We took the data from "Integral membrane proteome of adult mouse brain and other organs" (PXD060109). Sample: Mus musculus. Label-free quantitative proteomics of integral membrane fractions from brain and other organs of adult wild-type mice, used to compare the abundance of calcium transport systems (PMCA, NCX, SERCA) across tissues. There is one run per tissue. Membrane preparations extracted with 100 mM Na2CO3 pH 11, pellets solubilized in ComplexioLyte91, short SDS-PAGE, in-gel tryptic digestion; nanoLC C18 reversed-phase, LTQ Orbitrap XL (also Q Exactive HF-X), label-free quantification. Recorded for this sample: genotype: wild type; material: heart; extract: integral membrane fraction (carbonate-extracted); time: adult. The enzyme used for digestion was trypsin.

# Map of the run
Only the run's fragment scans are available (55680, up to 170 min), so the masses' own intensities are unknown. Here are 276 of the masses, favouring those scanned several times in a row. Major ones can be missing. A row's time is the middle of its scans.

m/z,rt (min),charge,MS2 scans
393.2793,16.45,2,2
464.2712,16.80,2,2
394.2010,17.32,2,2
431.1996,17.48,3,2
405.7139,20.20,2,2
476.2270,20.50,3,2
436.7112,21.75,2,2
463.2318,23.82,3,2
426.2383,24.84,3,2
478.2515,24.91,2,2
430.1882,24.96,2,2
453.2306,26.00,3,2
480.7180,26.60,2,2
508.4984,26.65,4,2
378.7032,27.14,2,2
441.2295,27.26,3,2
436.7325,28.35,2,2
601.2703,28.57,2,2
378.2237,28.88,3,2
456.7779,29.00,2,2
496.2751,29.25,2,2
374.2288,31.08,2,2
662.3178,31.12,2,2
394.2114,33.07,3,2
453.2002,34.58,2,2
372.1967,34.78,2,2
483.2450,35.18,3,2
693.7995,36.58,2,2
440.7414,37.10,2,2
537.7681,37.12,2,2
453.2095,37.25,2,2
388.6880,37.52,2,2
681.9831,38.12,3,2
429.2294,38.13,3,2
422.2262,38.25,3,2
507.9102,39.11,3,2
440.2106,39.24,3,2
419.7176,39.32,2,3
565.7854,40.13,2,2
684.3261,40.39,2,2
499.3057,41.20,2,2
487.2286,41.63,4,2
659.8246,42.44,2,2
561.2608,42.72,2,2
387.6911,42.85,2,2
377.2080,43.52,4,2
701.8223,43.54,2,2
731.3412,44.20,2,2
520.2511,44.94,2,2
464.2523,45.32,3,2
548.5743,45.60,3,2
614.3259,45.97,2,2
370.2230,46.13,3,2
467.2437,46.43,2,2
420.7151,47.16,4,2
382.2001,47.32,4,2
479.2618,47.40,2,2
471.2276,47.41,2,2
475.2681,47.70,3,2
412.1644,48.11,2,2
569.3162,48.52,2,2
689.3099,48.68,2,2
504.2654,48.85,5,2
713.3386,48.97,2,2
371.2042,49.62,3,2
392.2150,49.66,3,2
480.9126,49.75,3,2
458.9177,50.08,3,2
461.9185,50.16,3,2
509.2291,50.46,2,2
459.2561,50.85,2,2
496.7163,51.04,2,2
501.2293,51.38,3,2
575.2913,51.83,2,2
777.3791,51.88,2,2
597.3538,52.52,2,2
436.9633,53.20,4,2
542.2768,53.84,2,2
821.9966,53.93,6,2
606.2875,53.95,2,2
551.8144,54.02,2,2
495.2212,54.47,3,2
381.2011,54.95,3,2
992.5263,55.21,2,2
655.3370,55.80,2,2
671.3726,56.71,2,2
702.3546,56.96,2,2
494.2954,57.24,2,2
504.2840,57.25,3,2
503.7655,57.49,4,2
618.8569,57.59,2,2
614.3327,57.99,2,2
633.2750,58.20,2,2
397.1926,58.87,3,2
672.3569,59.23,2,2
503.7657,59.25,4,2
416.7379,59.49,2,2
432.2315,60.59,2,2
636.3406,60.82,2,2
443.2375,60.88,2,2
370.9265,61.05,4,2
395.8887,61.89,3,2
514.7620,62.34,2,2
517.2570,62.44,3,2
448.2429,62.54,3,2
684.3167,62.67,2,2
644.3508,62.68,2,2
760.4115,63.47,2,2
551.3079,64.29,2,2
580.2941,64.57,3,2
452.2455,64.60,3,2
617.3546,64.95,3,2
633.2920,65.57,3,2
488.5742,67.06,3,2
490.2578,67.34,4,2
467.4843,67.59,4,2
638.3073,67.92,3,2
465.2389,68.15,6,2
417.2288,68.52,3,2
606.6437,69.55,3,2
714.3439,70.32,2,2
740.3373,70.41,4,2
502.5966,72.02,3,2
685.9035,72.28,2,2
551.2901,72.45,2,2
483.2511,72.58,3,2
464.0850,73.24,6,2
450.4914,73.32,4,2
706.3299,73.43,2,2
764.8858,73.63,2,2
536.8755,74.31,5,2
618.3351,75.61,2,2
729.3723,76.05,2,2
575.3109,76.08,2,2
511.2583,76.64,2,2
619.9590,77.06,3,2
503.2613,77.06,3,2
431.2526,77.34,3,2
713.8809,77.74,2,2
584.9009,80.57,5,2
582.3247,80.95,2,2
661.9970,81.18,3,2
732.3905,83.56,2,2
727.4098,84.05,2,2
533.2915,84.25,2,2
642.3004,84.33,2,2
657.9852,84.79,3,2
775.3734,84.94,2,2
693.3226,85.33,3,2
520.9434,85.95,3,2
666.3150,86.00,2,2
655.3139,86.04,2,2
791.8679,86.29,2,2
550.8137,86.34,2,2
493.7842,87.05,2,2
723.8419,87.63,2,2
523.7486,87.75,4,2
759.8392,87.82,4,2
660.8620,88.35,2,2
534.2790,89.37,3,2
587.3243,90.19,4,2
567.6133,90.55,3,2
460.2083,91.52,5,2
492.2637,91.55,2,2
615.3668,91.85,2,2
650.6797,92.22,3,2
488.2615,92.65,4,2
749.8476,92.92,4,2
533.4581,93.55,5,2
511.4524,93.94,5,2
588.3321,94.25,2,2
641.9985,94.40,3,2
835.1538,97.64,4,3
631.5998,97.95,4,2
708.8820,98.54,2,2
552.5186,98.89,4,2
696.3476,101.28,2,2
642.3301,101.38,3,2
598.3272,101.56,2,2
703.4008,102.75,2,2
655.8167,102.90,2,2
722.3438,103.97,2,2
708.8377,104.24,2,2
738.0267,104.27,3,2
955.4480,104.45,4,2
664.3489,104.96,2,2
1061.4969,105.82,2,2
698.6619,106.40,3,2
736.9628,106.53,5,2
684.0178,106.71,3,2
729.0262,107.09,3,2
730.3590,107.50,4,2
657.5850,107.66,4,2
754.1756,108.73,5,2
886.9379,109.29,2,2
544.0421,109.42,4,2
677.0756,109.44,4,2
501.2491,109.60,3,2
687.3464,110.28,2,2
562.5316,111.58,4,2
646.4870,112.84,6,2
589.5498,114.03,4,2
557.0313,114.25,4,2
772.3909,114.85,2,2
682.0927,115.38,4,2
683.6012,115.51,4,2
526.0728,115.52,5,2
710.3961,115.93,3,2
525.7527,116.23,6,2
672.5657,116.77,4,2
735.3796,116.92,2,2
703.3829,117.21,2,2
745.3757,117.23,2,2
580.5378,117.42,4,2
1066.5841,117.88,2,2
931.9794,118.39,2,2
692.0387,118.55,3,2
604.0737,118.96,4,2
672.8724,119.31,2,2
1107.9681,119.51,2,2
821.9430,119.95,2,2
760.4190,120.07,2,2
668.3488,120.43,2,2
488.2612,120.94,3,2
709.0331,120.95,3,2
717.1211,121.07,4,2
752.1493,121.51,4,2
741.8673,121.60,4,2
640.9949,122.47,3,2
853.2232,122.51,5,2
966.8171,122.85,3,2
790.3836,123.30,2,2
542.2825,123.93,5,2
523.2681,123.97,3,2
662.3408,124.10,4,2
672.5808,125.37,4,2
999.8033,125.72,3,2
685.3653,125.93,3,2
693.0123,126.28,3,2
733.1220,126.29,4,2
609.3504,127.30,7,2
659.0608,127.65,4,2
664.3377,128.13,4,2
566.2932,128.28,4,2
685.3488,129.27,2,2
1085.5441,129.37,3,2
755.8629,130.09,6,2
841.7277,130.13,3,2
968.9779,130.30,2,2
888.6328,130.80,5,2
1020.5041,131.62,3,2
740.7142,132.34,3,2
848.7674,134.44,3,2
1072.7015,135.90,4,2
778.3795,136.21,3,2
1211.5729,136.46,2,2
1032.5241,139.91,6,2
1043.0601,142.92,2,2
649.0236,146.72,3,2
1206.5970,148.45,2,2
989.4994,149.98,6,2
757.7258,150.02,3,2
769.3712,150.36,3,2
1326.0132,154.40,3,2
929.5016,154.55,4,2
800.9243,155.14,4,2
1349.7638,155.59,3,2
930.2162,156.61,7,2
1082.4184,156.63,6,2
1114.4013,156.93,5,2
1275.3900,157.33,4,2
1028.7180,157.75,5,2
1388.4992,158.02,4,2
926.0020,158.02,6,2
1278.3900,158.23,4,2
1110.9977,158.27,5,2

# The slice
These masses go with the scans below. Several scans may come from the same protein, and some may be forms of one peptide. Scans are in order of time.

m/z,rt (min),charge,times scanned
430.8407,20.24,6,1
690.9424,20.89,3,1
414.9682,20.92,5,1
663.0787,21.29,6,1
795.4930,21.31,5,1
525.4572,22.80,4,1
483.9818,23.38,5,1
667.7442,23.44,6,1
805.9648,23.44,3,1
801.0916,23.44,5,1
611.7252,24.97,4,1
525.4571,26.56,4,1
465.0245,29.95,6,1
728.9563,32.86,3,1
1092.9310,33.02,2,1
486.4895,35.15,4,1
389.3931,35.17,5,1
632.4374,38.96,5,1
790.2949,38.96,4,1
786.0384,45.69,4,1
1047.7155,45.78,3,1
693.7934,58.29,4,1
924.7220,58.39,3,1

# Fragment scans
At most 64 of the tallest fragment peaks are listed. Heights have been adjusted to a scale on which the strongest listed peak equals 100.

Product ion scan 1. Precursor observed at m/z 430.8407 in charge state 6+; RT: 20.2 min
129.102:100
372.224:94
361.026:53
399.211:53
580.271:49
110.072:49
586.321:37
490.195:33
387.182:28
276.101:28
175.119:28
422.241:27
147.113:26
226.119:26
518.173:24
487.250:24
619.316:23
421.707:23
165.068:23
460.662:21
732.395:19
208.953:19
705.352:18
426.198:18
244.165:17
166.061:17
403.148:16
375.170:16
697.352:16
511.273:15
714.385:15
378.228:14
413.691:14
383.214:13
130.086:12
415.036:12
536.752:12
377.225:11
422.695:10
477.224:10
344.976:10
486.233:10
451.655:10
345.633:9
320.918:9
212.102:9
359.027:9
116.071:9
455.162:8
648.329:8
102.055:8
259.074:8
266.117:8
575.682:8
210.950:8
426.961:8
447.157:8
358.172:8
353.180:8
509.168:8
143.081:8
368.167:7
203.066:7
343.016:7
Ranking: {"[+27.9949]-HQGHSDDDDDDGVSTEHGHQAHR": "75%", "HQGHS[+27.9949]DDDDDDGVSTEHGHQAHR": "10%"}
The peaks do not settle the modification site.
Source protein: Histidine rich calcium binding protein (Hrc, G5E8J6)
Ion assignments, taking the likeliest candidate: 580.271 = y(10)^2+ | 110.072 = immonium H | 387.182 = y(10)^3+ | 175.119 = y(1) | 518.173 = b(9)^2+ | 421.707 = y(7)^2+ | 460.662 = b(8)^2+ | 705.352 = y(6) | 166.061 = b(1) | 403.148 = b(7)^2+ | 511.273 = y(4) | 383.214 = y(3) | 536.752 = y(9)^2+ | 477.224 = y(8)-18^2+ | 486.233 = y(8)^2+ | 451.655 = b(8)-18^2+ | 345.633 = b(6)^2+ | 648.329 = y(5) | 102.055 = immonium E | 575.682 = b(10)^2+ | 358.172 = y(9)^3+ | 353.180 = y(6)^2+ | 509.168 = b(9)-18^2+

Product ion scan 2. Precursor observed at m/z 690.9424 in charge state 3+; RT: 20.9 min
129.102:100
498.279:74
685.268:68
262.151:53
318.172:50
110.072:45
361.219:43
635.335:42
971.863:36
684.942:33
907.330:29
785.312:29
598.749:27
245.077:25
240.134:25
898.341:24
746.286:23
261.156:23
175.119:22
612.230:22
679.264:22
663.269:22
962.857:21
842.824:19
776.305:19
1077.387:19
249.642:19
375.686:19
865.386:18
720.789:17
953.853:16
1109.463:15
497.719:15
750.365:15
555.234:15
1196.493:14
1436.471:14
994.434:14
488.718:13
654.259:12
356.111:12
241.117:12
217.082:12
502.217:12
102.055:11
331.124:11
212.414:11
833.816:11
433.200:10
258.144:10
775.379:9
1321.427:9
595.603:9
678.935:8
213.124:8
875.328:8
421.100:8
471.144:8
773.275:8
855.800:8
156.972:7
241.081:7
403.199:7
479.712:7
Ranking: {"KEEDEDESDEDDHHVSR": "99%"}
Source protein: Histidine rich calcium binding protein (Hrc, G5E8J6)
Ion assignments: 498.279 = y(4) | 685.268 = p-17^3+ | 262.151 = y(2) | 318.172 = y(5)^2+ | 110.072 = immonium H | 361.219 = y(3) | 635.335 = y(5) | 971.863 = y(16)^2+ | 684.942 = p-18^3+ | 785.312 = y(13)^2+ | 598.749 = y(10)^2+ | 245.077 = int ED | 240.134 = b(2)-18 | 898.341 = y(15)-18^2+ | 746.286 = b(6) | 175.119 = y(1) | 663.269 = y(11)^2+ | 962.857 = y(16)-18^2+ | 842.824 = y(14)^2+ | 776.305 = y(13)-18^2+ | 1077.387 = b(9) | 249.642 = y(4)^2+ | 375.686 = y(6)^2+ | 865.386 = y(7) | 720.789 = y(12)^2+ | 1109.463 = y(9) | 497.719 = y(8)^2+ | 750.365 = y(6) | 555.234 = y(9)^2+ | 1196.493 = y(10) | 1436.471 = b(12) | 994.434 = y(8) | 488.718 = y(8)-18^2+ | 654.259 = y(11)-18^2+ | 241.117 = b(2)-17 | 217.082 = int ES | 502.217 = b(4) | 102.055 = immonium E | 833.816 = y(14)-18^2+ | 433.200 = y(7)^2+ | 258.144 = b(2) | 875.328 = b(7) | 855.800 = b(14)^2+

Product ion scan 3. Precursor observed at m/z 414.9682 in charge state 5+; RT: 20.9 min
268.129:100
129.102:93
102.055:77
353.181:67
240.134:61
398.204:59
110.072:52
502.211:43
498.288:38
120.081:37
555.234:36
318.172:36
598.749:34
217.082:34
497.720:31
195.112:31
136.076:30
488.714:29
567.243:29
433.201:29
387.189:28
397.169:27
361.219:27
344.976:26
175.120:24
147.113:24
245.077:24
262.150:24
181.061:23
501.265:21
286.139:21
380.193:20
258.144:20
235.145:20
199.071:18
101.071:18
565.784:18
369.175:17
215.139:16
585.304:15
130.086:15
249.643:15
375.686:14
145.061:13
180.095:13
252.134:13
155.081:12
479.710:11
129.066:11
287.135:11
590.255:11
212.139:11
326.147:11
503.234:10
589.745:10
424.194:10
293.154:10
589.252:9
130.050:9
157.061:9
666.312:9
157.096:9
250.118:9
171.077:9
The same neutral mass as scan 2, at another charge and at about the same time. Recurring here: that scan's y(3), y(4)^2+, y(5)^2+, y(6)^2+, y(7)^2+, y(8)^2+, y(9)^2+ and y(10)^2+.
Ranking: {"KEEDEDESDEDDHHVSR": "99%"}
Source protein: Histidine rich calcium binding protein (Hrc, G5E8J6)
Ion assignments: 102.055 = immonium E | 240.134 = b(2)-18 | 110.072 = immonium H | 502.211 = b(4) | 555.234 = y(9)^2+ | 318.172 = y(5)^2+ | 598.749 = y(10)^2+ | 497.720 = y(8)^2+ | 488.714 = y(8)-18^2+ | 433.201 = y(7)^2+ | 387.189 = b(3) | 361.219 = y(3) | 175.120 = y(1) | 262.150 = y(2) | 258.144 = b(2) | 369.175 = b(3)-18 | 249.643 = y(4)^2+ | 375.686 = y(6)^2+ | 589.745 = y(10)-18^2+ | 424.194 = y(7)-18^2+

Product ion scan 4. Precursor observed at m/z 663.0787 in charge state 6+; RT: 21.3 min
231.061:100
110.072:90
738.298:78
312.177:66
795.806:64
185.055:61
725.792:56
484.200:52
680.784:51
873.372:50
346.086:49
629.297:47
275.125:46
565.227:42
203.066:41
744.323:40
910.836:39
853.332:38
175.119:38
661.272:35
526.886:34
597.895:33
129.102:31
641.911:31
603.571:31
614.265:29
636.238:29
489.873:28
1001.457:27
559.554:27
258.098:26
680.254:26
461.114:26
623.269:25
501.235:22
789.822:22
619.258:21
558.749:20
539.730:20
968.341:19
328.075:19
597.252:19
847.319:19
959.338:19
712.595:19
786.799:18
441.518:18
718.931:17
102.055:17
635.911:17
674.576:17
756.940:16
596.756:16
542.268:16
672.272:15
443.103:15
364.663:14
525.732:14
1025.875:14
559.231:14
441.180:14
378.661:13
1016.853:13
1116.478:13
Ranking: {"HHTQDHQGHNEEQDDDDDDDDDDEDKEDSTEHR": "99%"}
Source protein: Histidine rich calcium binding protein (Hrc, G5E8J6)
Ion assignments: 231.061 = int DD | 110.072 = immonium H | 738.298 = y(12)^2+ | 312.177 = y(2) | 795.806 = y(13)^2+ | 185.055 = int DS-18 | 725.792 = b(12)^2+ | 484.200 = b(12)^3+ | 680.784 = y(11)^2+ | 873.372 = y(7) | 346.086 = int DDD | 629.297 = y(5) | 275.125 = b(2) | 565.227 = b(14)^3+ | 203.066 = int DS | 744.323 = y(6) | 910.836 = y(15)^2+ | 853.332 = y(14)^2+ | 175.119 = y(1) | 661.272 = b(11)^2+ | 526.886 = b(13)^3+ | 641.911 = b(16)^3+ | 603.571 = b(15)^3+ | 614.265 = y(10)-18^2+ | 1001.457 = y(8) | 680.254 = b(17)^3+ | 461.114 = int DDDD | 623.269 = y(10)^2+ | 501.235 = y(8)^2+ | 789.822 = b(13)^2+ | 619.258 = b(5) | 558.749 = y(9)^2+ | 539.730 = b(9)^2+ | 968.341 = y(16)^2+ | 597.252 = b(10)^2+ isotope | 959.338 = y(16)-18^2+ | 786.799 = y(13)-18^2+ | 441.518 = b(11)^3+ isotope | 102.055 = immonium E | 756.940 = b(19)^3+ | 596.756 = b(10)^2+ | 542.268 = y(4) | 672.272 = y(11)-17^2+ | 1025.875 = y(17)^2+ | 441.180 = b(11)^3+ | 378.661 = b(6)^2+ | 1016.853 = y(17)-18^2+ | 1116.478 = y(9)

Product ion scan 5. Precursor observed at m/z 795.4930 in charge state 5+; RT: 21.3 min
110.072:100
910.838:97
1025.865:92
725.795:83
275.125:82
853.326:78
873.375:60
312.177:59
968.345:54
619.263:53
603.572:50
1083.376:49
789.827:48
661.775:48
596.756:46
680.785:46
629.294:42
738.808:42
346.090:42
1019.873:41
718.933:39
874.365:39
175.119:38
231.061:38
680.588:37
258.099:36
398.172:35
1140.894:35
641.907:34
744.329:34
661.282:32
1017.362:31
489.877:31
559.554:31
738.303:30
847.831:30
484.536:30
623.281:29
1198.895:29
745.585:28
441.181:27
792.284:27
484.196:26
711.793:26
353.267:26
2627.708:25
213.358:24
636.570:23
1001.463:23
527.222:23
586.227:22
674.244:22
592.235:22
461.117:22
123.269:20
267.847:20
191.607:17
Same neutral mass as scan 4, in a different charge state and at about the same time. Recurring here: scan 4's y(8), y(10)^2+, y(11)^2+, y(12)^2+, y(14)^2+, y(15)^2+, y(16)^2+ and y(17)^2+.
Ranking: {"HHTQDHQGHNEEQDDDDDDDDDDEDKEDSTEHR": "99%"}
Source protein: Histidine rich calcium binding protein (Hrc, G5E8J6)
Ion assignments: 110.072 = immonium H | 910.838 = y(15)^2+ | 1025.865 = y(17)^2+ | 725.795 = b(12)^2+ | 275.125 = b(2) | 853.326 = y(14)^2+ | 873.375 = y(7) | 312.177 = y(2) | 968.345 = y(16)^2+ | 619.263 = b(5) | 603.572 = b(15)^3+ | 1083.376 = y(18)^2+ | 789.827 = b(13)^2+ | 596.756 = b(10)^2+ | 680.785 = y(11)^2+ | 629.294 = y(5) | 738.808 = y(12)^2+ isotope | 346.090 = int DDD | 1019.873 = b(17)^2+ | 175.119 = y(1) | 231.061 = int DD | 398.172 = b(10)^3+ | 1140.894 = y(19)^2+ | 641.907 = b(16)^3+ | 744.329 = y(6) | 661.282 = b(11)^2+ | 1017.362 = y(17)-17^2+ | 738.303 = y(12)^2+ | 623.281 = y(10)^2+ | 441.181 = b(11)^3+ | 484.196 = b(12)^3+ | 1001.463 = y(8) | 461.117 = int DDDD

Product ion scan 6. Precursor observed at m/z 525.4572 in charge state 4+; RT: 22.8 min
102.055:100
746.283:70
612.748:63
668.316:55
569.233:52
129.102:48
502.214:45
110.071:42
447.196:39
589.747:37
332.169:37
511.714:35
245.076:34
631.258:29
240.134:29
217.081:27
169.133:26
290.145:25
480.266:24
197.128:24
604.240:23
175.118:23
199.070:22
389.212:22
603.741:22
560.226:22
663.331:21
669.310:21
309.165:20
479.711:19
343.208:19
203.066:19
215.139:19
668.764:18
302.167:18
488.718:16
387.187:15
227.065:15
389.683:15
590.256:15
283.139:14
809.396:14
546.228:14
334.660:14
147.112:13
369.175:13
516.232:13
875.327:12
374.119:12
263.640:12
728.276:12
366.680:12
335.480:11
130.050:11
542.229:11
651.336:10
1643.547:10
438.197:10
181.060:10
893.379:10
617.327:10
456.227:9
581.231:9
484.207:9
Compared with scan 2, the neutral mass is about 27.99 Da heavier. The peaks in common include that scan's b(4), b(6), b(7) and y(1). Moved by the same mass, divided by the ion's charge: that scan's y(2) to 290.145, y(3) to 389.212, y(4)^2+ to 263.640, y(5) to 663.331, y(5)^2+ to 332.169.
Ranking: {"KEEDEDESDEDDHHVS[+27.9949]R": "90%"}
Source protein: Histidine rich calcium binding protein (Hrc, G5E8J6)
Ion assignments: 102.055 = immonium E | 746.283 = b(6) | 612.748 = y(10)^2+ | 569.233 = y(9)^2+ | 502.214 = b(4) | 110.071 = immonium H | 447.196 = y(7)^2+ | 332.169 = y(5)^2+ | 511.714 = y(8)^2+ | 245.076 = int ED | 631.258 = b(5) | 240.134 = b(2)-18 | 217.081 = int ES | 290.145 = y(2) | 604.240 = y(10)-17^2+ | 175.118 = y(1) | 199.070 = int ES-18 | 389.212 = y(3) | 603.741 = y(10)-18^2+ | 560.226 = y(9)-18^2+ | 663.331 = y(5) | 203.066 = int SD | 387.187 = b(3) | 227.065 = int ED-18 | 389.683 = y(6)^2+ | 369.175 = b(3)-18 | 875.327 = b(7) | 374.119 = int EED | 263.640 = y(4)^2+ | 728.276 = b(6)-18 | 893.379 = y(7) | 484.207 = b(4)-18

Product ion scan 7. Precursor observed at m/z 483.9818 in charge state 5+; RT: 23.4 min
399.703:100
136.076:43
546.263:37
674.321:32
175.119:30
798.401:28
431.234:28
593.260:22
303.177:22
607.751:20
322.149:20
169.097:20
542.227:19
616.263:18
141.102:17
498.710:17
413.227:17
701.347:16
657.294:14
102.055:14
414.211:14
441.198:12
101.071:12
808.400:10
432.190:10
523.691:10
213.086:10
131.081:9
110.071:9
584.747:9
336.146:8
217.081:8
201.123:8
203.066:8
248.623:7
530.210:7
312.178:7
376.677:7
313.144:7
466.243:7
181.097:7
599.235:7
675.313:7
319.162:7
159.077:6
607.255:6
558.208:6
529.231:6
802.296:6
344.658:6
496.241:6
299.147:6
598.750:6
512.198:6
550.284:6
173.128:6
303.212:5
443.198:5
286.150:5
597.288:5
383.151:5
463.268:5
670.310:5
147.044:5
Ranking: {"YQDHEEEDDGDSDEDSHTHR": "99%"}
Source protein: Histidine rich calcium binding protein (Hrc, G5E8J6)
Ion assignments: 136.076 = immonium Y | 175.119 = y(1) | 542.227 = y(9)^2+ | 498.710 = y(8)^2+ | 413.227 = y(3) | 102.055 = immonium E | 441.198 = y(7)^2+ | 101.071 = immonium Q | 432.190 = y(7)-18^2+ | 523.691 = b(8)^2+ | 110.071 = immonium H | 312.178 = y(2) | 376.677 = y(6)^2+ | 319.162 = y(5)^2+ | 802.296 = b(6) | 550.284 = y(4)

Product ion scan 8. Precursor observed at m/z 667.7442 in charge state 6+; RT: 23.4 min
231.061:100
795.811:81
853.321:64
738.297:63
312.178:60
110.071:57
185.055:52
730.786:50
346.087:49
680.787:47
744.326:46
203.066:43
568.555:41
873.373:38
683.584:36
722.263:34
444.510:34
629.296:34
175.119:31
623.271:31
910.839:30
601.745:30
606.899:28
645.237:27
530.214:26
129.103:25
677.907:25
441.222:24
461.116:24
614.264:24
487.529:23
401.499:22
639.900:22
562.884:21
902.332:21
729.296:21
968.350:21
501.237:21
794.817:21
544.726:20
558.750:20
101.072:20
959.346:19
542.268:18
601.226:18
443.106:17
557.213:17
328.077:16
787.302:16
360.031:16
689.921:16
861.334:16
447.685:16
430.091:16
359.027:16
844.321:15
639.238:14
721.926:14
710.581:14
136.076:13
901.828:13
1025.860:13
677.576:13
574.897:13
Ranking: {"[+27.9949]-HHTQDHQGHNEEQDDDDDDDDDDEDKEDSTEHR": "45%", "HHT[+27.9949]QDHQGHNEEQDDDDDDDDDDEDKEDSTEHR": "20%"}
The peaks do not settle the modification site.
Source protein: Histidine rich calcium binding protein (Hrc, G5E8J6), if the peptide is right
Ion assignments, taking the likeliest candidate: 231.061 = int DD | 795.811 = y(13)^2+ | 853.321 = y(14)^2+ | 738.297 = y(12)^2+ | 312.178 = y(2) | 110.071 = immonium H | 185.055 = int DS-18 | 730.786 = b(12)-18^2+ | 346.087 = int DDD | 680.787 = y(11)^2+ | 744.326 = y(6) | 203.066 = int DS | 873.373 = y(7) | 629.296 = y(5) | 175.119 = y(1) | 623.271 = y(10)^2+ | 910.839 = y(15)^2+ | 601.745 = b(10)-18^2+ | 441.222 = y(3) | 461.116 = int DDDD | 614.264 = y(10)-18^2+ | 902.332 = y(15)-17^2+ | 729.296 = y(12)-18^2+ | 968.350 = y(16)^2+ | 501.237 = y(8)^2+ | 794.817 = b(13)-18^2+ | 544.726 = b(9)-18^2+ | 558.750 = y(9)^2+ | 101.072 = immonium Q | 959.346 = y(16)-18^2+ | 542.268 = y(4) | 787.302 = y(13)-17^2+ | 861.334 = b(14)^2+ | 447.685 = b(7)-18^2+ | 844.321 = y(14)-18^2+ | 901.828 = y(15)-18^2+ | 1025.860 = y(17)^2+

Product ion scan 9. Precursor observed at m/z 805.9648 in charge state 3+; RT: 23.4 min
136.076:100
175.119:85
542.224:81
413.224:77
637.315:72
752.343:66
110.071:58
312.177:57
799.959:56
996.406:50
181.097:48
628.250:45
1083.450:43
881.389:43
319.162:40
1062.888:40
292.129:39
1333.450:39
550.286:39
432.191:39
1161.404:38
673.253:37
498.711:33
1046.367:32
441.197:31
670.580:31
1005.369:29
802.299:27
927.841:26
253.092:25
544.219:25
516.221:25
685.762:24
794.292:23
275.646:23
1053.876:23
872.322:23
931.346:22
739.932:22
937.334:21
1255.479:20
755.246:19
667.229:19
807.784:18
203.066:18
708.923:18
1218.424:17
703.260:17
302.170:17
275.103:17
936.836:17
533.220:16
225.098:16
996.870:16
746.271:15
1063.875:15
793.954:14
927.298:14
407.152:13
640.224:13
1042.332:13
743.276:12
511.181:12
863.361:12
Same neutral mass as scan 7, at another charge and at about the same time. The peaks in common include that scan's y(1), y(2), y(3), y(4), y(5)^2+, y(7)^2+, y(8)^2+ and y(9)^2+.
Ranking: {"YQDHEEEDDGDSDEDSHTHR": "99%"}
Source protein: Histidine rich calcium binding protein (Hrc, G5E8J6)
Ion assignments: 136.076 = immonium Y | 175.119 = y(1) | 542.224 = y(9)^2+ | 413.224 = y(3) | 637.315 = y(5) | 752.343 = y(6) | 110.071 = immonium H | 312.177 = y(2) | 799.959 = p-18^3+ | 996.406 = y(8) | 628.250 = y(11)^2+ | 1083.450 = y(9) | 881.389 = y(7) | 319.162 = y(5)^2+ | 1062.888 = y(18)^2+ | 292.129 = b(2) | 1333.450 = b(11) | 550.286 = y(4) | 432.191 = y(7)-18^2+ | 1161.404 = b(9) | 673.253 = b(5) | 498.711 = y(8)^2+ | 1046.367 = b(8) | 441.197 = y(7)^2+ | 670.580 = y(17)^3+ | 1005.369 = y(17)^2+ | 802.299 = b(6) | 927.841 = y(16)-18^2+ | 253.092 = int DH | 544.219 = b(4) | 516.221 = a(4) | 685.762 = y(12)^2+ | 275.646 = y(4)^2+ | 1053.876 = y(18)-18^2+ | 872.322 = y(15)^2+ | 931.346 = b(7) | 937.334 = y(16)^2+ isotope | 1255.479 = y(11) | 667.229 = b(11)^2+ | 807.784 = y(14)^2+ | 203.066 = int DS | 708.923 = y(18)^3+ | 1218.424 = b(10) | 275.103 = b(2)-17 | 936.836 = y(16)^2+ | 533.220 = y(9)-18^2+ | 225.098 = int SH | 996.870 = y(17)-17^2+ | 407.152 = b(3) | 743.276 = y(13)^2+ | 511.181 = int DHEE | 863.361 = y(7)-18

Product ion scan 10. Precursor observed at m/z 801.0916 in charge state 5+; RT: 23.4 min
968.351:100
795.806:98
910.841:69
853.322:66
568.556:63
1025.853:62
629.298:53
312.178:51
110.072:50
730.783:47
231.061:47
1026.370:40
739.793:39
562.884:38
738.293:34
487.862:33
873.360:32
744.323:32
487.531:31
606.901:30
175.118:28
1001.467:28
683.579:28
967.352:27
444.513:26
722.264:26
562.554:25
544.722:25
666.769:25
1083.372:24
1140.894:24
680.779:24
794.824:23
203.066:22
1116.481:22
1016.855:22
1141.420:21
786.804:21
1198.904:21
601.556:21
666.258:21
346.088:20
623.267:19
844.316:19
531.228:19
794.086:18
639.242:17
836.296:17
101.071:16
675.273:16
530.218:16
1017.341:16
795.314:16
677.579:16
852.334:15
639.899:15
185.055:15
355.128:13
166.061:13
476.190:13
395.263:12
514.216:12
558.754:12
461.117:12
Relative to scan 5, the neutral mass is about 27.99 Da heavier. Recurring here: that scan's y(11)^2+, y(12)^2+, y(14)^2+, y(15)^2+, y(16)^2+, y(17)^2+, y(18)^2+ and y(19)^2+. Shifted by that mass, divided by the ion's charge: scan 5's b(11)^2+ to 675.273, b(12)^2+ to 739.793.
Ranking: {"[+27.9949]-HHTQDHQGHNEEQDDDDDDDDDDEDKEDSTEHR": "60%", "HHT[+27.9949]QDHQGHNEEQDDDDDDDDDDEDKEDSTEHR": "15%"}
The peaks do not settle the modification site.
Source protein: Histidine rich calcium binding protein (Hrc, G5E8J6), if the peptide is right
Ion assignments, taking the likeliest candidate: 968.351 = y(16)^2+ | 795.806 = y(13)^2+ | 910.841 = y(15)^2+ | 853.322 = y(14)^2+ | 1025.853 = y(17)^2+ | 629.298 = y(5) | 312.178 = y(2) | 110.072 = immonium H | 730.783 = b(12)-18^2+ | 231.061 = int DD | 739.793 = b(12)^2+ | 738.293 = y(12)^2+ | 873.360 = y(7) | 744.323 = y(6) | 175.118 = y(1) | 1001.467 = y(8) | 967.352 = b(16)-18^2+ | 544.722 = b(9)-18^2+ | 666.769 = b(11)-17^2+ | 1083.372 = y(18)^2+ | 1140.894 = y(19)^2+ | 680.779 = y(11)^2+ | 794.824 = b(13)-18^2+ | 203.066 = int DS | 1116.481 = y(9) | 1016.855 = y(17)-18^2+ | 786.804 = y(13)-18^2+ | 666.258 = b(11)-18^2+ | 346.088 = int DDD | 623.267 = y(10)^2+ | 844.316 = y(14)-18^2+ | 101.071 = immonium Q | 675.273 = b(11)^2+ | 1017.341 = y(17)-17^2+ | 795.314 = b(13)-17^2+ | 852.334 = b(14)-18^2+ | 185.055 = int DS-18 | 166.061 = b(1) | 476.190 = b(8)-18^2+ | 514.216 = b(4)-18 | 558.754 = y(9)^2+ | 461.117 = int DDDD

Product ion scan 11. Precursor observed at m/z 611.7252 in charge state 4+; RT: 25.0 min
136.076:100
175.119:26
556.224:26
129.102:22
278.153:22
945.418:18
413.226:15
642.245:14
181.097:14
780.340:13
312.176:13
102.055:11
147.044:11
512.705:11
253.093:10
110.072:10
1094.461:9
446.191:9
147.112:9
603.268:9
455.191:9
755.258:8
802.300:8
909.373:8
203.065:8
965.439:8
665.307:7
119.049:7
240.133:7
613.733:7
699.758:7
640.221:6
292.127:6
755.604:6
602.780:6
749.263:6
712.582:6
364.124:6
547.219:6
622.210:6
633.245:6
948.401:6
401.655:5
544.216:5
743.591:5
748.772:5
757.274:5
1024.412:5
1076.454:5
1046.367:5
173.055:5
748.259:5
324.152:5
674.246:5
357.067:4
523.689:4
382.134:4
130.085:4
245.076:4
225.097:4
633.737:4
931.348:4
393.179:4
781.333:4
Relative to scan 7, this peptide measures about 28.00 Da heavier. Recurring here: scan 7's b(6), b(8)^2+, y(1), y(2) and y(3). Moved by the same mass, divided by the ion's charge: scan 7's y(7)^2+ to 455.191, y(8)^2+ to 512.705, y(9)^2+ to 556.224.
Ranking: {"YQDHEEEDDGDSDEDS[+27.9949]HTHR": "85%"}
Source protein: Histidine rich calcium binding protein (Hrc, G5E8J6)
Ion assignments: 136.076 = immonium Y | 175.119 = y(1) | 556.224 = y(9)^2+ | 413.226 = y(3) | 642.245 = y(11)^2+ | 780.340 = y(6) | 312.176 = y(2) | 102.055 = immonium E | 512.705 = y(8)^2+ | 253.093 = int DH | 110.072 = immonium H | 446.191 = y(7)-18^2+ | 455.191 = y(7)^2+ | 802.300 = b(6) | 909.373 = y(7) | 203.065 = int DS | 665.307 = y(5) | 613.733 = y(10)^2+ | 699.758 = y(12)^2+ | 292.127 = b(2) | 364.124 = int DHE-18 | 547.219 = y(9)-18^2+ | 633.245 = y(11)-18^2+ | 401.655 = b(6)^2+ | 544.216 = b(4) | 748.772 = y(13)-17^2+ | 757.274 = y(13)^2+ | 1024.412 = y(8) | 1046.367 = b(8) | 173.055 = int DG | 748.259 = y(13)-18^2+ | 324.152 = y(5)-18^2+ | 523.689 = b(8)^2+ | 382.134 = int DHE | 245.076 = int ED | 225.097 = int DH-28 | 633.737 = y(11)-17^2+ | 931.348 = b(7)

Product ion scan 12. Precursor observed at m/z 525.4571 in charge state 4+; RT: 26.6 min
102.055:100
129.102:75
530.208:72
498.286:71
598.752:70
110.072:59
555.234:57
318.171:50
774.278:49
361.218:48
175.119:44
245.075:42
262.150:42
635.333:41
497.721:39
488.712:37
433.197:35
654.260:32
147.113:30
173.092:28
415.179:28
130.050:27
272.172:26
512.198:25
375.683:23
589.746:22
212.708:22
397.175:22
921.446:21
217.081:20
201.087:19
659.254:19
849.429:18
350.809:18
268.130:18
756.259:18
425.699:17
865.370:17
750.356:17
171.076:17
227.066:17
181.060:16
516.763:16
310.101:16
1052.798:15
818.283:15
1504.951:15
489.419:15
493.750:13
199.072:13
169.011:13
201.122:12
Relative to scan 2, this peptide measures about 27.99 Da heavier. Shared peaks include that scan's y(5), y(5)^2+, y(6), y(6)^2+, y(7)^2+, y(8)^2+, y(9)^2+ and y(10)^2+. Moved by the same mass: that scan's b(4) to 530.208, b(6) to 774.278.
Ranking: {"[+27.9949]-KEEDEDESDEDDHHVSR": "60%"}
Source protein: Histidine rich calcium binding protein (Hrc, G5E8J6), if the peptide is right
Ion assignments: 102.055 = immonium E | 129.102 = a(1) | 530.208 = b(4) | 498.286 = y(4) | 598.752 = y(10)^2+ | 110.072 = immonium H | 555.234 = y(9)^2+ | 318.171 = y(5)^2+ | 774.278 = b(6) | 361.218 = y(3) | 175.119 = y(1) | 245.075 = int ED | 262.150 = y(2) | 635.333 = y(5) | 497.721 = y(8)^2+ | 488.712 = y(8)-18^2+ | 433.197 = y(7)^2+ | 654.260 = y(11)-18^2+ | 415.179 = b(3) | 512.198 = b(4)-18 | 375.683 = y(6)^2+ | 589.746 = y(10)-18^2+ | 397.175 = b(3)-18 | 217.081 = int ES | 659.254 = b(5) | 268.130 = b(2)-18 | 756.259 = b(6)-18 | 750.356 = y(6) | 227.066 = int ED-18 | 199.072 = int ES-18

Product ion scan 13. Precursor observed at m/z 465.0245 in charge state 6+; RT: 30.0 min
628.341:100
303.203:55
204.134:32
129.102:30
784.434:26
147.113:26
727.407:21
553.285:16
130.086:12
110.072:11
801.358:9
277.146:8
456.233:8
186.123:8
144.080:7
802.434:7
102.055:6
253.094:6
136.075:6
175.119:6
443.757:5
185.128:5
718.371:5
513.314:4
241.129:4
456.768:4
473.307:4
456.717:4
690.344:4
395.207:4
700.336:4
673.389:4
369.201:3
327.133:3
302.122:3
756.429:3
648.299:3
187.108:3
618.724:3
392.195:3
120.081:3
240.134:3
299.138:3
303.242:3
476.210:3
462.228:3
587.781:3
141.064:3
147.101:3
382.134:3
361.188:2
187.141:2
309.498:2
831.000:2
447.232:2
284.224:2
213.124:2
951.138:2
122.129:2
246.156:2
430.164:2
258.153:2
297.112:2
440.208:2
Ranking: {"DHEHKDDEDDSEEDYHHVPSHGR": "90%"}
Source protein: Histidine rich calcium binding protein (Hrc, G5E8J6)
Ion assignments: 553.285 = y(5) | 110.072 = immonium H | 277.146 = y(5)^2+ | 456.233 = y(4) | 102.055 = immonium E | 253.094 = b(2) | 136.075 = immonium Y | 175.119 = y(1) | 395.207 = y(7)^2+ | 369.201 = y(3) | 618.724 = b(10)^2+ | 382.134 = b(3) | 309.498 = y(8)^3+
Probably co-isolated: TRLAADVGK (2+, m/z 465.77): 147.113 = y(1) | 204.134 = y(2) | 303.203 = y(3) | 513.314 = b(5) | 628.341 = b(6) | 673.389 = y(7) | 727.407 = b(7) | 784.434 = b(8)

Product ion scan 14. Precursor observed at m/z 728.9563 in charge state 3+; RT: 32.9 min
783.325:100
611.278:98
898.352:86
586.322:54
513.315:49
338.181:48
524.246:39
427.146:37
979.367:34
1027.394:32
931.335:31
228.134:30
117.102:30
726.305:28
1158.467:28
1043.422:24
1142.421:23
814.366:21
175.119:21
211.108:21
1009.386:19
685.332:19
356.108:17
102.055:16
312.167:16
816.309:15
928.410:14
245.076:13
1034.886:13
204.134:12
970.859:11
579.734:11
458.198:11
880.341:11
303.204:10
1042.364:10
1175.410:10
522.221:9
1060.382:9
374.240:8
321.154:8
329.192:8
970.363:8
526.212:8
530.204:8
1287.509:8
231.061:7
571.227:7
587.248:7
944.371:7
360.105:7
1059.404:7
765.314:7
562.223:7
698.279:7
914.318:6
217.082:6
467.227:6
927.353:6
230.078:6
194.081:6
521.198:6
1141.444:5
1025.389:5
Ranking: {"VQGREDENDDEDGDSGEYR": "99%"}
Source protein: Histidine rich calcium binding protein (Hrc, G5E8J6)
Ion assignments: 783.325 = y(7) | 611.278 = y(5) | 898.352 = y(8) | 338.181 = y(2) | 524.246 = y(4) | 979.367 = y(17)^2+ | 1027.394 = y(9) | 228.134 = b(2) | 726.305 = y(6) | 1158.467 = b(10) | 1142.421 = y(10) | 814.366 = b(7) | 175.119 = y(1) | 211.108 = b(2)-17 | 1009.386 = y(9)-18 | 685.332 = b(6) | 102.055 = immonium E | 928.410 = b(8) | 245.076 = int ED | 1034.886 = y(18)-17^2+ | 970.859 = y(17)-17^2+ | 579.734 = b(10)^2+ | 458.198 = int GRED | 880.341 = y(8)-18 | 522.221 = b(9)^2+ | 321.154 = y(2)-17 | 970.363 = y(17)-18^2+ | 1287.509 = b(11) | 231.061 = int DD | 571.227 = b(10)-17^2+ | 360.105 = int DDE | 765.314 = y(7)-18 | 217.082 = int ED-28 | 467.227 = y(3) | 230.078 = int ND | 1141.444 = b(10)-17

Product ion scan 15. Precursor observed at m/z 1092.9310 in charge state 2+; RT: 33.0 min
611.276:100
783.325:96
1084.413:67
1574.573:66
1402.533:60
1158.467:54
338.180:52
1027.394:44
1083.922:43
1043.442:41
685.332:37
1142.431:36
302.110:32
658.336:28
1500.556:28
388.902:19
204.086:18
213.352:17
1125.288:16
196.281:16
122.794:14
Same neutral mass as scan 14, at another charge and at about the same time. Recurring here: that scan's b(6), b(10), y(2), y(5), y(7), y(9) and y(10).
Ranking: {"VQGREDENDDEDGDSGEYR": "90%"}
Source protein: Histidine rich calcium binding protein (Hrc, G5E8J6)
Ion assignments: 611.276 = y(5) | 783.325 = y(7) | 1084.413 = p-17^2+ | 1574.573 = b(14) | 1402.533 = b(12) | 1158.467 = b(10) | 338.180 = y(2) | 1027.394 = y(9) | 1083.922 = p-18^2+ | 1043.442 = b(9) | 685.332 = b(6) | 1142.431 = y(10) | 1500.556 = y(13)

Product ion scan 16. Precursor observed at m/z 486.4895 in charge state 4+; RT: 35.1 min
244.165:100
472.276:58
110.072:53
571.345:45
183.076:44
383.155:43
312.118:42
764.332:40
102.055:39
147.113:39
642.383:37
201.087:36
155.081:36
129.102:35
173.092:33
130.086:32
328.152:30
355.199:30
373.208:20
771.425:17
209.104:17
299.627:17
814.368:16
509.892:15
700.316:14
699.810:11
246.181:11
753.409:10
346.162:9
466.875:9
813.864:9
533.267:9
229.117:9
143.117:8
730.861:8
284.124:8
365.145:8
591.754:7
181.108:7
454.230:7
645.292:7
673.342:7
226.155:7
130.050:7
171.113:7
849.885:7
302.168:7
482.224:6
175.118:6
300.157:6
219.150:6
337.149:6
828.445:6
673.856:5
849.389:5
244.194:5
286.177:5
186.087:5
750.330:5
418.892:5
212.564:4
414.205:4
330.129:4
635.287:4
Ranking: {"HAHHDLGRESEEEVAVK": "99%"}
Source protein: Histidine rich calcium binding protein (Hrc, G5E8J6)
Ion assignments: 110.072 = immonium H | 764.332 = b(13)^2+ | 102.055 = immonium E | 147.113 = y(1) | 129.102 = y(1)-18 | 130.086 = y(1)-17 | 328.152 = b(3)-18 | 209.104 = b(2) | 299.627 = b(5)^2+ | 814.368 = b(14)^2+ isotope | 509.892 = b(13)^3+ | 700.316 = b(12)^2+ isotope | 699.810 = b(12)^2+ | 246.181 = y(2) | 346.162 = b(3) | 466.875 = b(12)^3+ | 813.864 = b(14)^2+ | 533.267 = y(14)^3+ | 730.861 = y(13)^2+ | 181.108 = a(2) | 673.342 = y(12)^2+ | 849.885 = b(15)^2+ isotope | 482.224 = p-17^4+ | 300.157 = int EVA | 849.389 = b(15)^2+ | 750.330 = b(7)-18 | 635.287 = b(11)^2+
Probably co-isolated: EAEAVVEPK (2+, m/z 486.26): 201.087 = b(2) | 244.165 = y(2) | 330.129 = b(3) | 373.208 = y(3) | 472.276 = y(4) | 571.345 = y(5) | 642.383 = y(6) | 771.425 = y(7)

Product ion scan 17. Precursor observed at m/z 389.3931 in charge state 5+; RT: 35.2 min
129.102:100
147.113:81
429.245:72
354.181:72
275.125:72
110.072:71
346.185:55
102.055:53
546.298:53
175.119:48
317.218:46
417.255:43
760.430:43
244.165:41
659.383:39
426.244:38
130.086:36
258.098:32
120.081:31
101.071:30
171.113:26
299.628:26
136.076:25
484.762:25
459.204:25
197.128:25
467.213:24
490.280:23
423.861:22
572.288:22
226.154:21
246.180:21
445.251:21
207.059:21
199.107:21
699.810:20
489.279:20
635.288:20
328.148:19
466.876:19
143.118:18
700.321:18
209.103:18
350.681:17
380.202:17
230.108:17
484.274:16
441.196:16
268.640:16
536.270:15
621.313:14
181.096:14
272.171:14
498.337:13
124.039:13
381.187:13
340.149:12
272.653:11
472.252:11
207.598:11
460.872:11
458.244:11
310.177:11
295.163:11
Same neutral mass as scan 16, in a different charge state and at about the same time. Shared peaks include scan 16's b(2), b(5)^2+, b(11)^2+, b(12)^2+, b(12)^3+, y(1) and y(2).
Ranking: {"HAHHDLGRESEEEVAVK": "90%"}
Source protein: Histidine rich calcium binding protein (Hrc, G5E8J6)
Ion assignments: 129.102 = y(1)-18 | 147.113 = y(1) | 110.072 = immonium H | 102.055 = immonium E | 317.218 = y(3) | 130.086 = y(1)-17 | 299.628 = b(5)^2+ | 467.213 = b(12)^3+ isotope | 423.861 = b(11)^3+ | 246.180 = y(2) | 699.810 = b(12)^2+ | 635.288 = b(11)^2+ | 328.148 = b(3)-18 | 466.876 = b(12)^3+ | 209.103 = b(2)
Probably co-isolated: HHPSIQPTLEGGKR (4+, m/z 389.96): 175.119 = y(1) | 275.125 = b(2) | 417.255 = y(4) | 546.298 = y(5) | 659.383 = y(6) | 760.430 = y(7)

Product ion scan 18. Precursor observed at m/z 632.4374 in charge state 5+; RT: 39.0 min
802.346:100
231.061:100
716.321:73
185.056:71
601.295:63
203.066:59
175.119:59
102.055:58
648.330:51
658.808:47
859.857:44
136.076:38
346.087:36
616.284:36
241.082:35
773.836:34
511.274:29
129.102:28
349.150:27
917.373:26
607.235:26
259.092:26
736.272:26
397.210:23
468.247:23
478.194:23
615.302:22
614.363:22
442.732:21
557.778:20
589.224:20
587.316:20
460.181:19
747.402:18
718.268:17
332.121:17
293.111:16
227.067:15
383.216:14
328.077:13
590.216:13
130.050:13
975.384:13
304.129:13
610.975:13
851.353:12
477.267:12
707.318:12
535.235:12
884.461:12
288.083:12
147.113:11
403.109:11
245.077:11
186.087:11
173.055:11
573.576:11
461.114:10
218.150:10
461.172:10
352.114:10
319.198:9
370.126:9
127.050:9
Ranking: {"QGYEEEEDDDDDDGDDDSTEHVHQAHR": "99%"}
Source protein: Histidine rich calcium binding protein (Hrc, G5E8J6)
Ion assignments: 802.346 = y(14)^2+ | 231.061 = int DD | 716.321 = y(12)^2+ | 185.056 = int DS-18 | 601.295 = y(10)^2+ | 203.066 = int DS | 175.119 = y(1) | 102.055 = immonium E | 648.330 = y(5) | 658.808 = y(11)^2+ | 859.857 = y(15)^2+ | 136.076 = immonium Y | 346.087 = int DDD | 241.082 = int EE-18 | 773.836 = y(13)^2+ | 511.274 = y(4) | 349.150 = b(3) | 917.373 = y(16)^2+ | 607.235 = b(5) | 259.092 = int EE | 736.272 = b(6) | 478.194 = b(4) | 442.732 = y(7)^2+ | 557.778 = y(9)^2+ | 589.224 = b(5)-18 | 460.181 = b(4)-18 | 747.402 = y(6) | 718.268 = b(6)-18 | 332.121 = b(3)-17 | 293.111 = int YE | 227.067 = int ED-18 | 383.216 = y(3) | 851.353 = y(15)-17^2+ | 707.318 = y(12)-18^2+ | 535.235 = y(14)^3+ | 884.461 = y(7) | 288.083 = int DDG | 403.109 = int DDDG | 245.077 = int ED | 186.087 = b(2) | 173.055 = int DG | 573.576 = y(15)^3+ | 461.114 = int DDDD

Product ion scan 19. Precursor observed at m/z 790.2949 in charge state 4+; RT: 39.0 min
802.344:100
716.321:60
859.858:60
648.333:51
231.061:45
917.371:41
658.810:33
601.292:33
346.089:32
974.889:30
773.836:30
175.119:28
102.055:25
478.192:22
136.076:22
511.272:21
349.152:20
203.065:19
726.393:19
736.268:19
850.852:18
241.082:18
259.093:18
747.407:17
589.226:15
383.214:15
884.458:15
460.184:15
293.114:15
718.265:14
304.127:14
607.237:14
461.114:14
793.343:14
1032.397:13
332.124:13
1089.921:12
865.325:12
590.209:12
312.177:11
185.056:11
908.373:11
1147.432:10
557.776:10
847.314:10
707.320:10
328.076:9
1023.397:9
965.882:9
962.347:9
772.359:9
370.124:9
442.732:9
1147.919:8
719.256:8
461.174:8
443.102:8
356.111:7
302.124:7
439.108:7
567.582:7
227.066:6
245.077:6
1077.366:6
The same neutral mass as scan 18, in a different charge state and at about the same time. The peaks in common include that scan's y(9)^2+, y(10)^2+, y(11)^2+, y(12)^2+, y(13)^2+, y(14)^2+, y(15)^2+ and y(16)^2+.
Ranking: {"QGYEEEEDDDDDDGDDDSTEHVHQAHR": "99%"}
Source protein: Histidine rich calcium binding protein (Hrc, G5E8J6)
Ion assignments: 802.344 = y(14)^2+ | 716.321 = y(12)^2+ | 859.858 = y(15)^2+ | 648.333 = y(5) | 231.061 = int DD | 917.371 = y(16)^2+ | 658.810 = y(11)^2+ | 601.292 = y(10)^2+ | 346.089 = int DDD | 974.889 = y(17)^2+ | 773.836 = y(13)^2+ | 175.119 = y(1) | 102.055 = immonium E | 478.192 = b(4) | 136.076 = immonium Y | 511.272 = y(4) | 349.152 = b(3) | 203.065 = int DS | 736.268 = b(6) | 850.852 = y(15)-18^2+ | 241.082 = int EE-18 | 259.093 = int EE | 747.407 = y(6) | 589.226 = b(5)-18 | 383.214 = y(3) | 884.458 = y(7) | 460.184 = b(4)-18 | 293.114 = int YE | 718.265 = b(6)-18 | 607.237 = b(5) | 461.114 = int DDDD | 793.343 = y(14)-18^2+ | 1032.397 = y(18)^2+ | 332.124 = b(3)-17 | 1089.921 = y(19)^2+ | 865.325 = b(7) | 590.209 = b(5)-17 | 312.177 = y(2) | 185.056 = int DS-18 | 908.373 = y(16)-18^2+ | 1147.432 = y(20)^2+ | 557.776 = y(9)^2+ | 847.314 = b(7)-18 | 707.320 = y(12)-18^2+ | 1023.397 = y(18)-18^2+ | 965.882 = y(17)-18^2+ | 962.347 = b(8)-18 | 442.732 = y(7)^2+ | 719.256 = b(6)-17 | 461.174 = b(4)-17 | 227.066 = int ED-18 | 245.077 = int ED | 1077.366 = b(9)-18

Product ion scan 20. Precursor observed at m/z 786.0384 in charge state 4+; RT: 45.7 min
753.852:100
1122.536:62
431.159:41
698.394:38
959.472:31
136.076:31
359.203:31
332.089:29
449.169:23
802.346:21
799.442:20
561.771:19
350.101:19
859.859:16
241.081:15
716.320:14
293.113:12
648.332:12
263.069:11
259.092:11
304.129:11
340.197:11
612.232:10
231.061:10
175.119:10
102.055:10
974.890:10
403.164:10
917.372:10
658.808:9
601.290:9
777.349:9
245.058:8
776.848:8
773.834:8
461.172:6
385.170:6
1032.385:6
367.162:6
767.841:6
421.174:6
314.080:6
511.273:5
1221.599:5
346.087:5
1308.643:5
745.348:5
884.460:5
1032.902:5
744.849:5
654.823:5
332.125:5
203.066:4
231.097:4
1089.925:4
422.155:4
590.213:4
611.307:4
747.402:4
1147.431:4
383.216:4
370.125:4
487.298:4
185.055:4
Compared with scan 19, this peptide measures about 17.03 Da lighter. Recurring here: that scan's y(13)^2+, y(14)^2+, y(15)^2+, y(16)^2+, y(17)^2+, y(18)^2+, y(19)^2+ and y(20)^2+. Moved by the same mass: that scan's b(3) to 332.125, b(4) to 461.172, b(5) to 590.213.
Ranking: {"[-17.0265]-QGYEEEEDDDDDDGDDDSTEHVHQAHR": "99%"}
Source protein: Histidine rich calcium binding protein (Hrc, G5E8J6)
Ion assignments: 136.076 = immonium Y | 802.346 = y(14)^2+ | 859.859 = y(15)^2+ | 716.320 = y(12)^2+ | 648.332 = y(5) | 304.129 = a(3) | 175.119 = y(1) | 102.055 = immonium E | 974.890 = y(17)^2+ | 917.372 = y(16)^2+ | 658.808 = y(11)^2+ | 601.290 = y(10)^2+ | 773.834 = y(13)^2+ | 461.172 = b(4) | 1032.385 = y(18)^2+ | 511.273 = y(4) | 346.087 = int DDD | 884.460 = y(7) | 332.125 = b(3) | 1089.925 = y(19)^2+ | 422.155 = int YEE | 590.213 = b(5) | 747.402 = y(6) | 1147.431 = y(20)^2+ | 383.216 = y(3)

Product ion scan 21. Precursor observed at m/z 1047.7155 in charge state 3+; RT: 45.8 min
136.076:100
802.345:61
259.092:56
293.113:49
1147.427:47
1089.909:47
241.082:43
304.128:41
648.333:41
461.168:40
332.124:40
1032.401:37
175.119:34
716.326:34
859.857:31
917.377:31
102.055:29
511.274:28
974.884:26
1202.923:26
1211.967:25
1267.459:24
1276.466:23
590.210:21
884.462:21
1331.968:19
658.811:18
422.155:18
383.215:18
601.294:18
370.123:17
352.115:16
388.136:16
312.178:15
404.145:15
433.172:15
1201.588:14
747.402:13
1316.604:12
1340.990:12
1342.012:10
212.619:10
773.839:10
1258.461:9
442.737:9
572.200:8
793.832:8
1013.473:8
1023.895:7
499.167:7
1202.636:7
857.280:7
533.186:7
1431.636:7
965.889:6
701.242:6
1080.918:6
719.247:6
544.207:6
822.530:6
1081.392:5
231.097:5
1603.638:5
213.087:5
The same neutral mass as scan 20, at another charge and at about the same time. Shared peaks include scan 20's y(13)^2+, y(14)^2+, y(15)^2+, y(16)^2+, y(17)^2+, y(18)^2+, y(19)^2+ and y(20)^2+.
Ranking: {"[-17.0265]-QGYEEEEDDDDDDGDDDSTEHVHQAHR": "99%"}
Source protein: Histidine rich calcium binding protein (Hrc, G5E8J6)
Ion assignments: 136.076 = immonium Y | 802.345 = y(14)^2+ | 259.092 = int EE | 293.113 = int YE | 1147.427 = y(20)^2+ | 1089.909 = y(19)^2+ | 241.082 = int EE-18 | 304.128 = a(3) | 648.333 = y(5) | 461.168 = b(4) | 332.124 = b(3) | 1032.401 = y(18)^2+ | 175.119 = y(1) | 716.326 = y(12)^2+ | 859.857 = y(15)^2+ | 917.377 = y(16)^2+ | 102.055 = immonium E | 511.274 = y(4) | 974.884 = y(17)^2+ | 1267.459 = y(22)-18^2+ | 1276.466 = y(22)^2+ | 590.210 = b(5) | 884.462 = y(7) | 658.811 = y(11)^2+ | 422.155 = int YEE | 383.215 = y(3) | 601.294 = y(10)^2+ | 370.123 = int EEE-18 | 388.136 = int EEE | 312.178 = y(2) | 404.145 = int YEE-18 | 433.172 = a(4) | 1201.588 = y(10) | 747.402 = y(6) | 1316.604 = y(11) | 1340.990 = y(23)^2+ | 773.839 = y(13)^2+ | 442.737 = y(7)^2+ | 572.200 = b(5)-18 | 793.832 = y(14)-17^2+ | 1023.895 = y(18)-17^2+ | 1431.636 = y(12) | 965.889 = y(17)-18^2+ | 701.242 = b(6)-18 | 1080.918 = y(19)-18^2+ | 719.247 = b(6) | 1081.392 = y(19)-17^2+ | 231.097 = int TE | 213.087 = int TE-18

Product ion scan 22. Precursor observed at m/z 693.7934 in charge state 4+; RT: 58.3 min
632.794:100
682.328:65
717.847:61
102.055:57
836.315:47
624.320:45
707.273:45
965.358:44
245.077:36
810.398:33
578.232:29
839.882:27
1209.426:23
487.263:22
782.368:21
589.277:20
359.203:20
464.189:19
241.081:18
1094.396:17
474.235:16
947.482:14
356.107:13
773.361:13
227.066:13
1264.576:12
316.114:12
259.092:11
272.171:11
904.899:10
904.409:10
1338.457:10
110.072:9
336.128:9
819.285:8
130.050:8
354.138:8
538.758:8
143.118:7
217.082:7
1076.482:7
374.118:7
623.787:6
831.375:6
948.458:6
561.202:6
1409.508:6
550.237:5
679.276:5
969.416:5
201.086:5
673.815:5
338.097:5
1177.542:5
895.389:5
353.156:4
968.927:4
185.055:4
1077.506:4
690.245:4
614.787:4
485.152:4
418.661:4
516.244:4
Ranking: {"[-17.0265]-QSHQNEEEEDEAVSTEHWHQSPR": "99%"}
Source protein: Histidine rich calcium binding protein (Hrc, G5E8J6)
Ion assignments: 632.794 = y(10)^2+ | 682.328 = y(11)^2+ | 717.847 = y(12)^2+ | 102.055 = immonium E | 836.315 = b(7) | 624.320 = y(5) | 707.273 = b(6) | 965.358 = b(8) | 245.077 = int ED | 810.398 = y(6) | 578.232 = b(5) | 839.882 = y(14)^2+ | 1209.426 = b(10) | 487.263 = y(4) | 782.368 = y(13)^2+ | 589.277 = y(9)^2+ | 359.203 = y(3) | 464.189 = b(4) | 241.081 = int EE-18 | 1094.396 = b(9) | 474.235 = y(7)^2+ | 356.107 = int EED-18 | 773.361 = y(13)-18^2+ | 227.066 = int ED-18 | 1264.576 = y(10) | 316.114 = int DEA | 259.092 = int EE | 272.171 = y(2) | 904.409 = y(15)^2+ | 1338.457 = b(11) | 110.072 = immonium H | 336.128 = b(3) | 819.285 = b(7)-17 | 354.138 = b(6)^2+ | 538.758 = y(8)^2+ | 217.082 = int ED-28 | 374.118 = int EED | 623.787 = y(10)-18^2+ | 831.375 = y(14)-17^2+ | 561.202 = b(5)-17 | 1409.508 = b(12) | 550.237 = a(5) | 679.276 = a(6) | 201.086 = int EA | 673.815 = y(11)-17^2+ | 1177.542 = y(9) | 895.389 = y(15)-18^2+ | 353.156 = int SHQ | 968.927 = y(16)^2+ | 690.245 = b(6)-17 | 418.661 = b(7)^2+

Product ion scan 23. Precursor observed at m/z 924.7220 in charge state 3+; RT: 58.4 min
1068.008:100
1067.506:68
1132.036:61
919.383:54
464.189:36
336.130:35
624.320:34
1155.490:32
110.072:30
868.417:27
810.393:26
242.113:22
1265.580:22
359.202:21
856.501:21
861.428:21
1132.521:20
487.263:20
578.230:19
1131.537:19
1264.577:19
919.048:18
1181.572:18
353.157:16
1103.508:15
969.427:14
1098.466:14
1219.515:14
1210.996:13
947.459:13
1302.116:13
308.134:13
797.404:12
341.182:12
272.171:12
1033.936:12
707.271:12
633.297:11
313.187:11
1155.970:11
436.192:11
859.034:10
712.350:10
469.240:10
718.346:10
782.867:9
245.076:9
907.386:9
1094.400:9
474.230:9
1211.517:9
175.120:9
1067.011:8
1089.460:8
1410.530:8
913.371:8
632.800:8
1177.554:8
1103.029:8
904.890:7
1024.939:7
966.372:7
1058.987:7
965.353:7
Same neutral mass as scan 22, at another charge and at about the same time. The peaks in common include scan 22's y(3), y(4), y(5), y(6), y(7)^2+, y(9), y(10) and y(10)^2+.
Ranking: {"[-17.0265]-QSHQNEEEEDEAVSTEHWHQSPR": "99%"}
Source protein: Histidine rich calcium binding protein (Hrc, G5E8J6)
Ion assignments: 919.383 = p-17^3+ isotope | 464.189 = b(4) | 336.130 = b(3) | 624.320 = y(5) | 110.072 = immonium H | 810.393 = y(6) | 1265.580 = y(10) isotope | 359.202 = y(3) | 487.263 = y(4) | 578.230 = b(5) | 1264.577 = y(10) | 919.048 = p-17^3+ | 353.157 = int SHQ | 947.459 = y(7) | 308.134 = a(3) | 272.171 = y(2) | 707.271 = b(6) | 633.297 = y(10)^2+ isotope | 436.192 = a(4) | 1094.400 = b(9) | 474.230 = y(7)^2+ | 175.120 = y(1) | 1089.460 = y(18)-17^2+ | 632.800 = y(10)^2+ | 1177.554 = y(9) | 1024.939 = y(17)-17^2+ | 965.353 = b(8)

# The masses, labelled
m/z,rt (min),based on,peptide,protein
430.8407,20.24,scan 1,[+27.9949]-HQGHSDDDDDDGVSTEHGHQAHR (site uncertain),Hrc
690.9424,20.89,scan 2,KEEDEDESDEDDHHVSR,Hrc
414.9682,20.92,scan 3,KEEDEDESDEDDHHVSR,Hrc
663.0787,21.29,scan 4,HHTQDHQGHNEEQDDDDDDDDDDEDKEDSTEHR,Hrc
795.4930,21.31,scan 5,HHTQDHQGHNEEQDDDDDDDDDDEDKEDSTEHR,Hrc
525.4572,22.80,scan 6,KEEDEDESDEDDHHVS[+27.9949]R,Hrc
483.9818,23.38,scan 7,YQDHEEEDDGDSDEDSHTHR,Hrc
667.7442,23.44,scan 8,[+27.9949]-HHTQDHQGHNEEQDDDDDDDDDDEDKEDSTEHR (only a guess),"Hrc, if the peptide is right"
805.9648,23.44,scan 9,YQDHEEEDDGDSDEDSHTHR,Hrc
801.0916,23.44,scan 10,[+27.9949]-HHTQDHQGHNEEQDDDDDDDDDDEDKEDSTEHR (uncertain),"Hrc, if the peptide is right"
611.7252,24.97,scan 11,YQDHEEEDDGDSDEDS[+27.9949]HTHR,Hrc
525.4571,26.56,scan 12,[+27.9949]-KEEDEDESDEDDHHVSR (uncertain),"Hrc, if the peptide is right"
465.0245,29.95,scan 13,DHEHKDDEDDSEEDYHHVPSHGR,Hrc
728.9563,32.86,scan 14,VQGREDENDDEDGDSGEYR,Hrc
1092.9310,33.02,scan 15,VQGREDENDDEDGDSGEYR,Hrc
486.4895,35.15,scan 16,HAHHDLGRESEEEVAVK,Hrc
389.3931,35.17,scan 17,HAHHDLGRESEEEVAVK,Hrc
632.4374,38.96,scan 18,QGYEEEEDDDDDDGDDDSTEHVHQAHR,Hrc
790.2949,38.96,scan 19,QGYEEEEDDDDDDGDDDSTEHVHQAHR,Hrc
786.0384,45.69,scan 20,[-17.0265]-QGYEEEEDDDDDDGDDDSTEHVHQAHR,Hrc
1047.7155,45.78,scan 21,[-17.0265]-QGYEEEEDDDDDDGDDDSTEHVHQAHR,Hrc
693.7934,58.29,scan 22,[-17.0265]-QSHQNEEEEDEAVSTEHWHQSPR,Hrc
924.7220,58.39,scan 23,[-17.0265]-QSHQNEEEEDEAVSTEHWHQSPR,Hrc

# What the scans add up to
- Scans 1, 2, 3, 4, 5, 6, 7, 9, 11, 13, 14, 15, 16, 17, 18, 19, 20, 21, 22 and 23: 9 peptides of Histidine rich calcium binding protein (Hrc, G5E8J6). These scans cover residues 215-309, 317-333, 337-363 and 366-428 of its 738 residues. Scans 8, 10 and 12 may belong here too.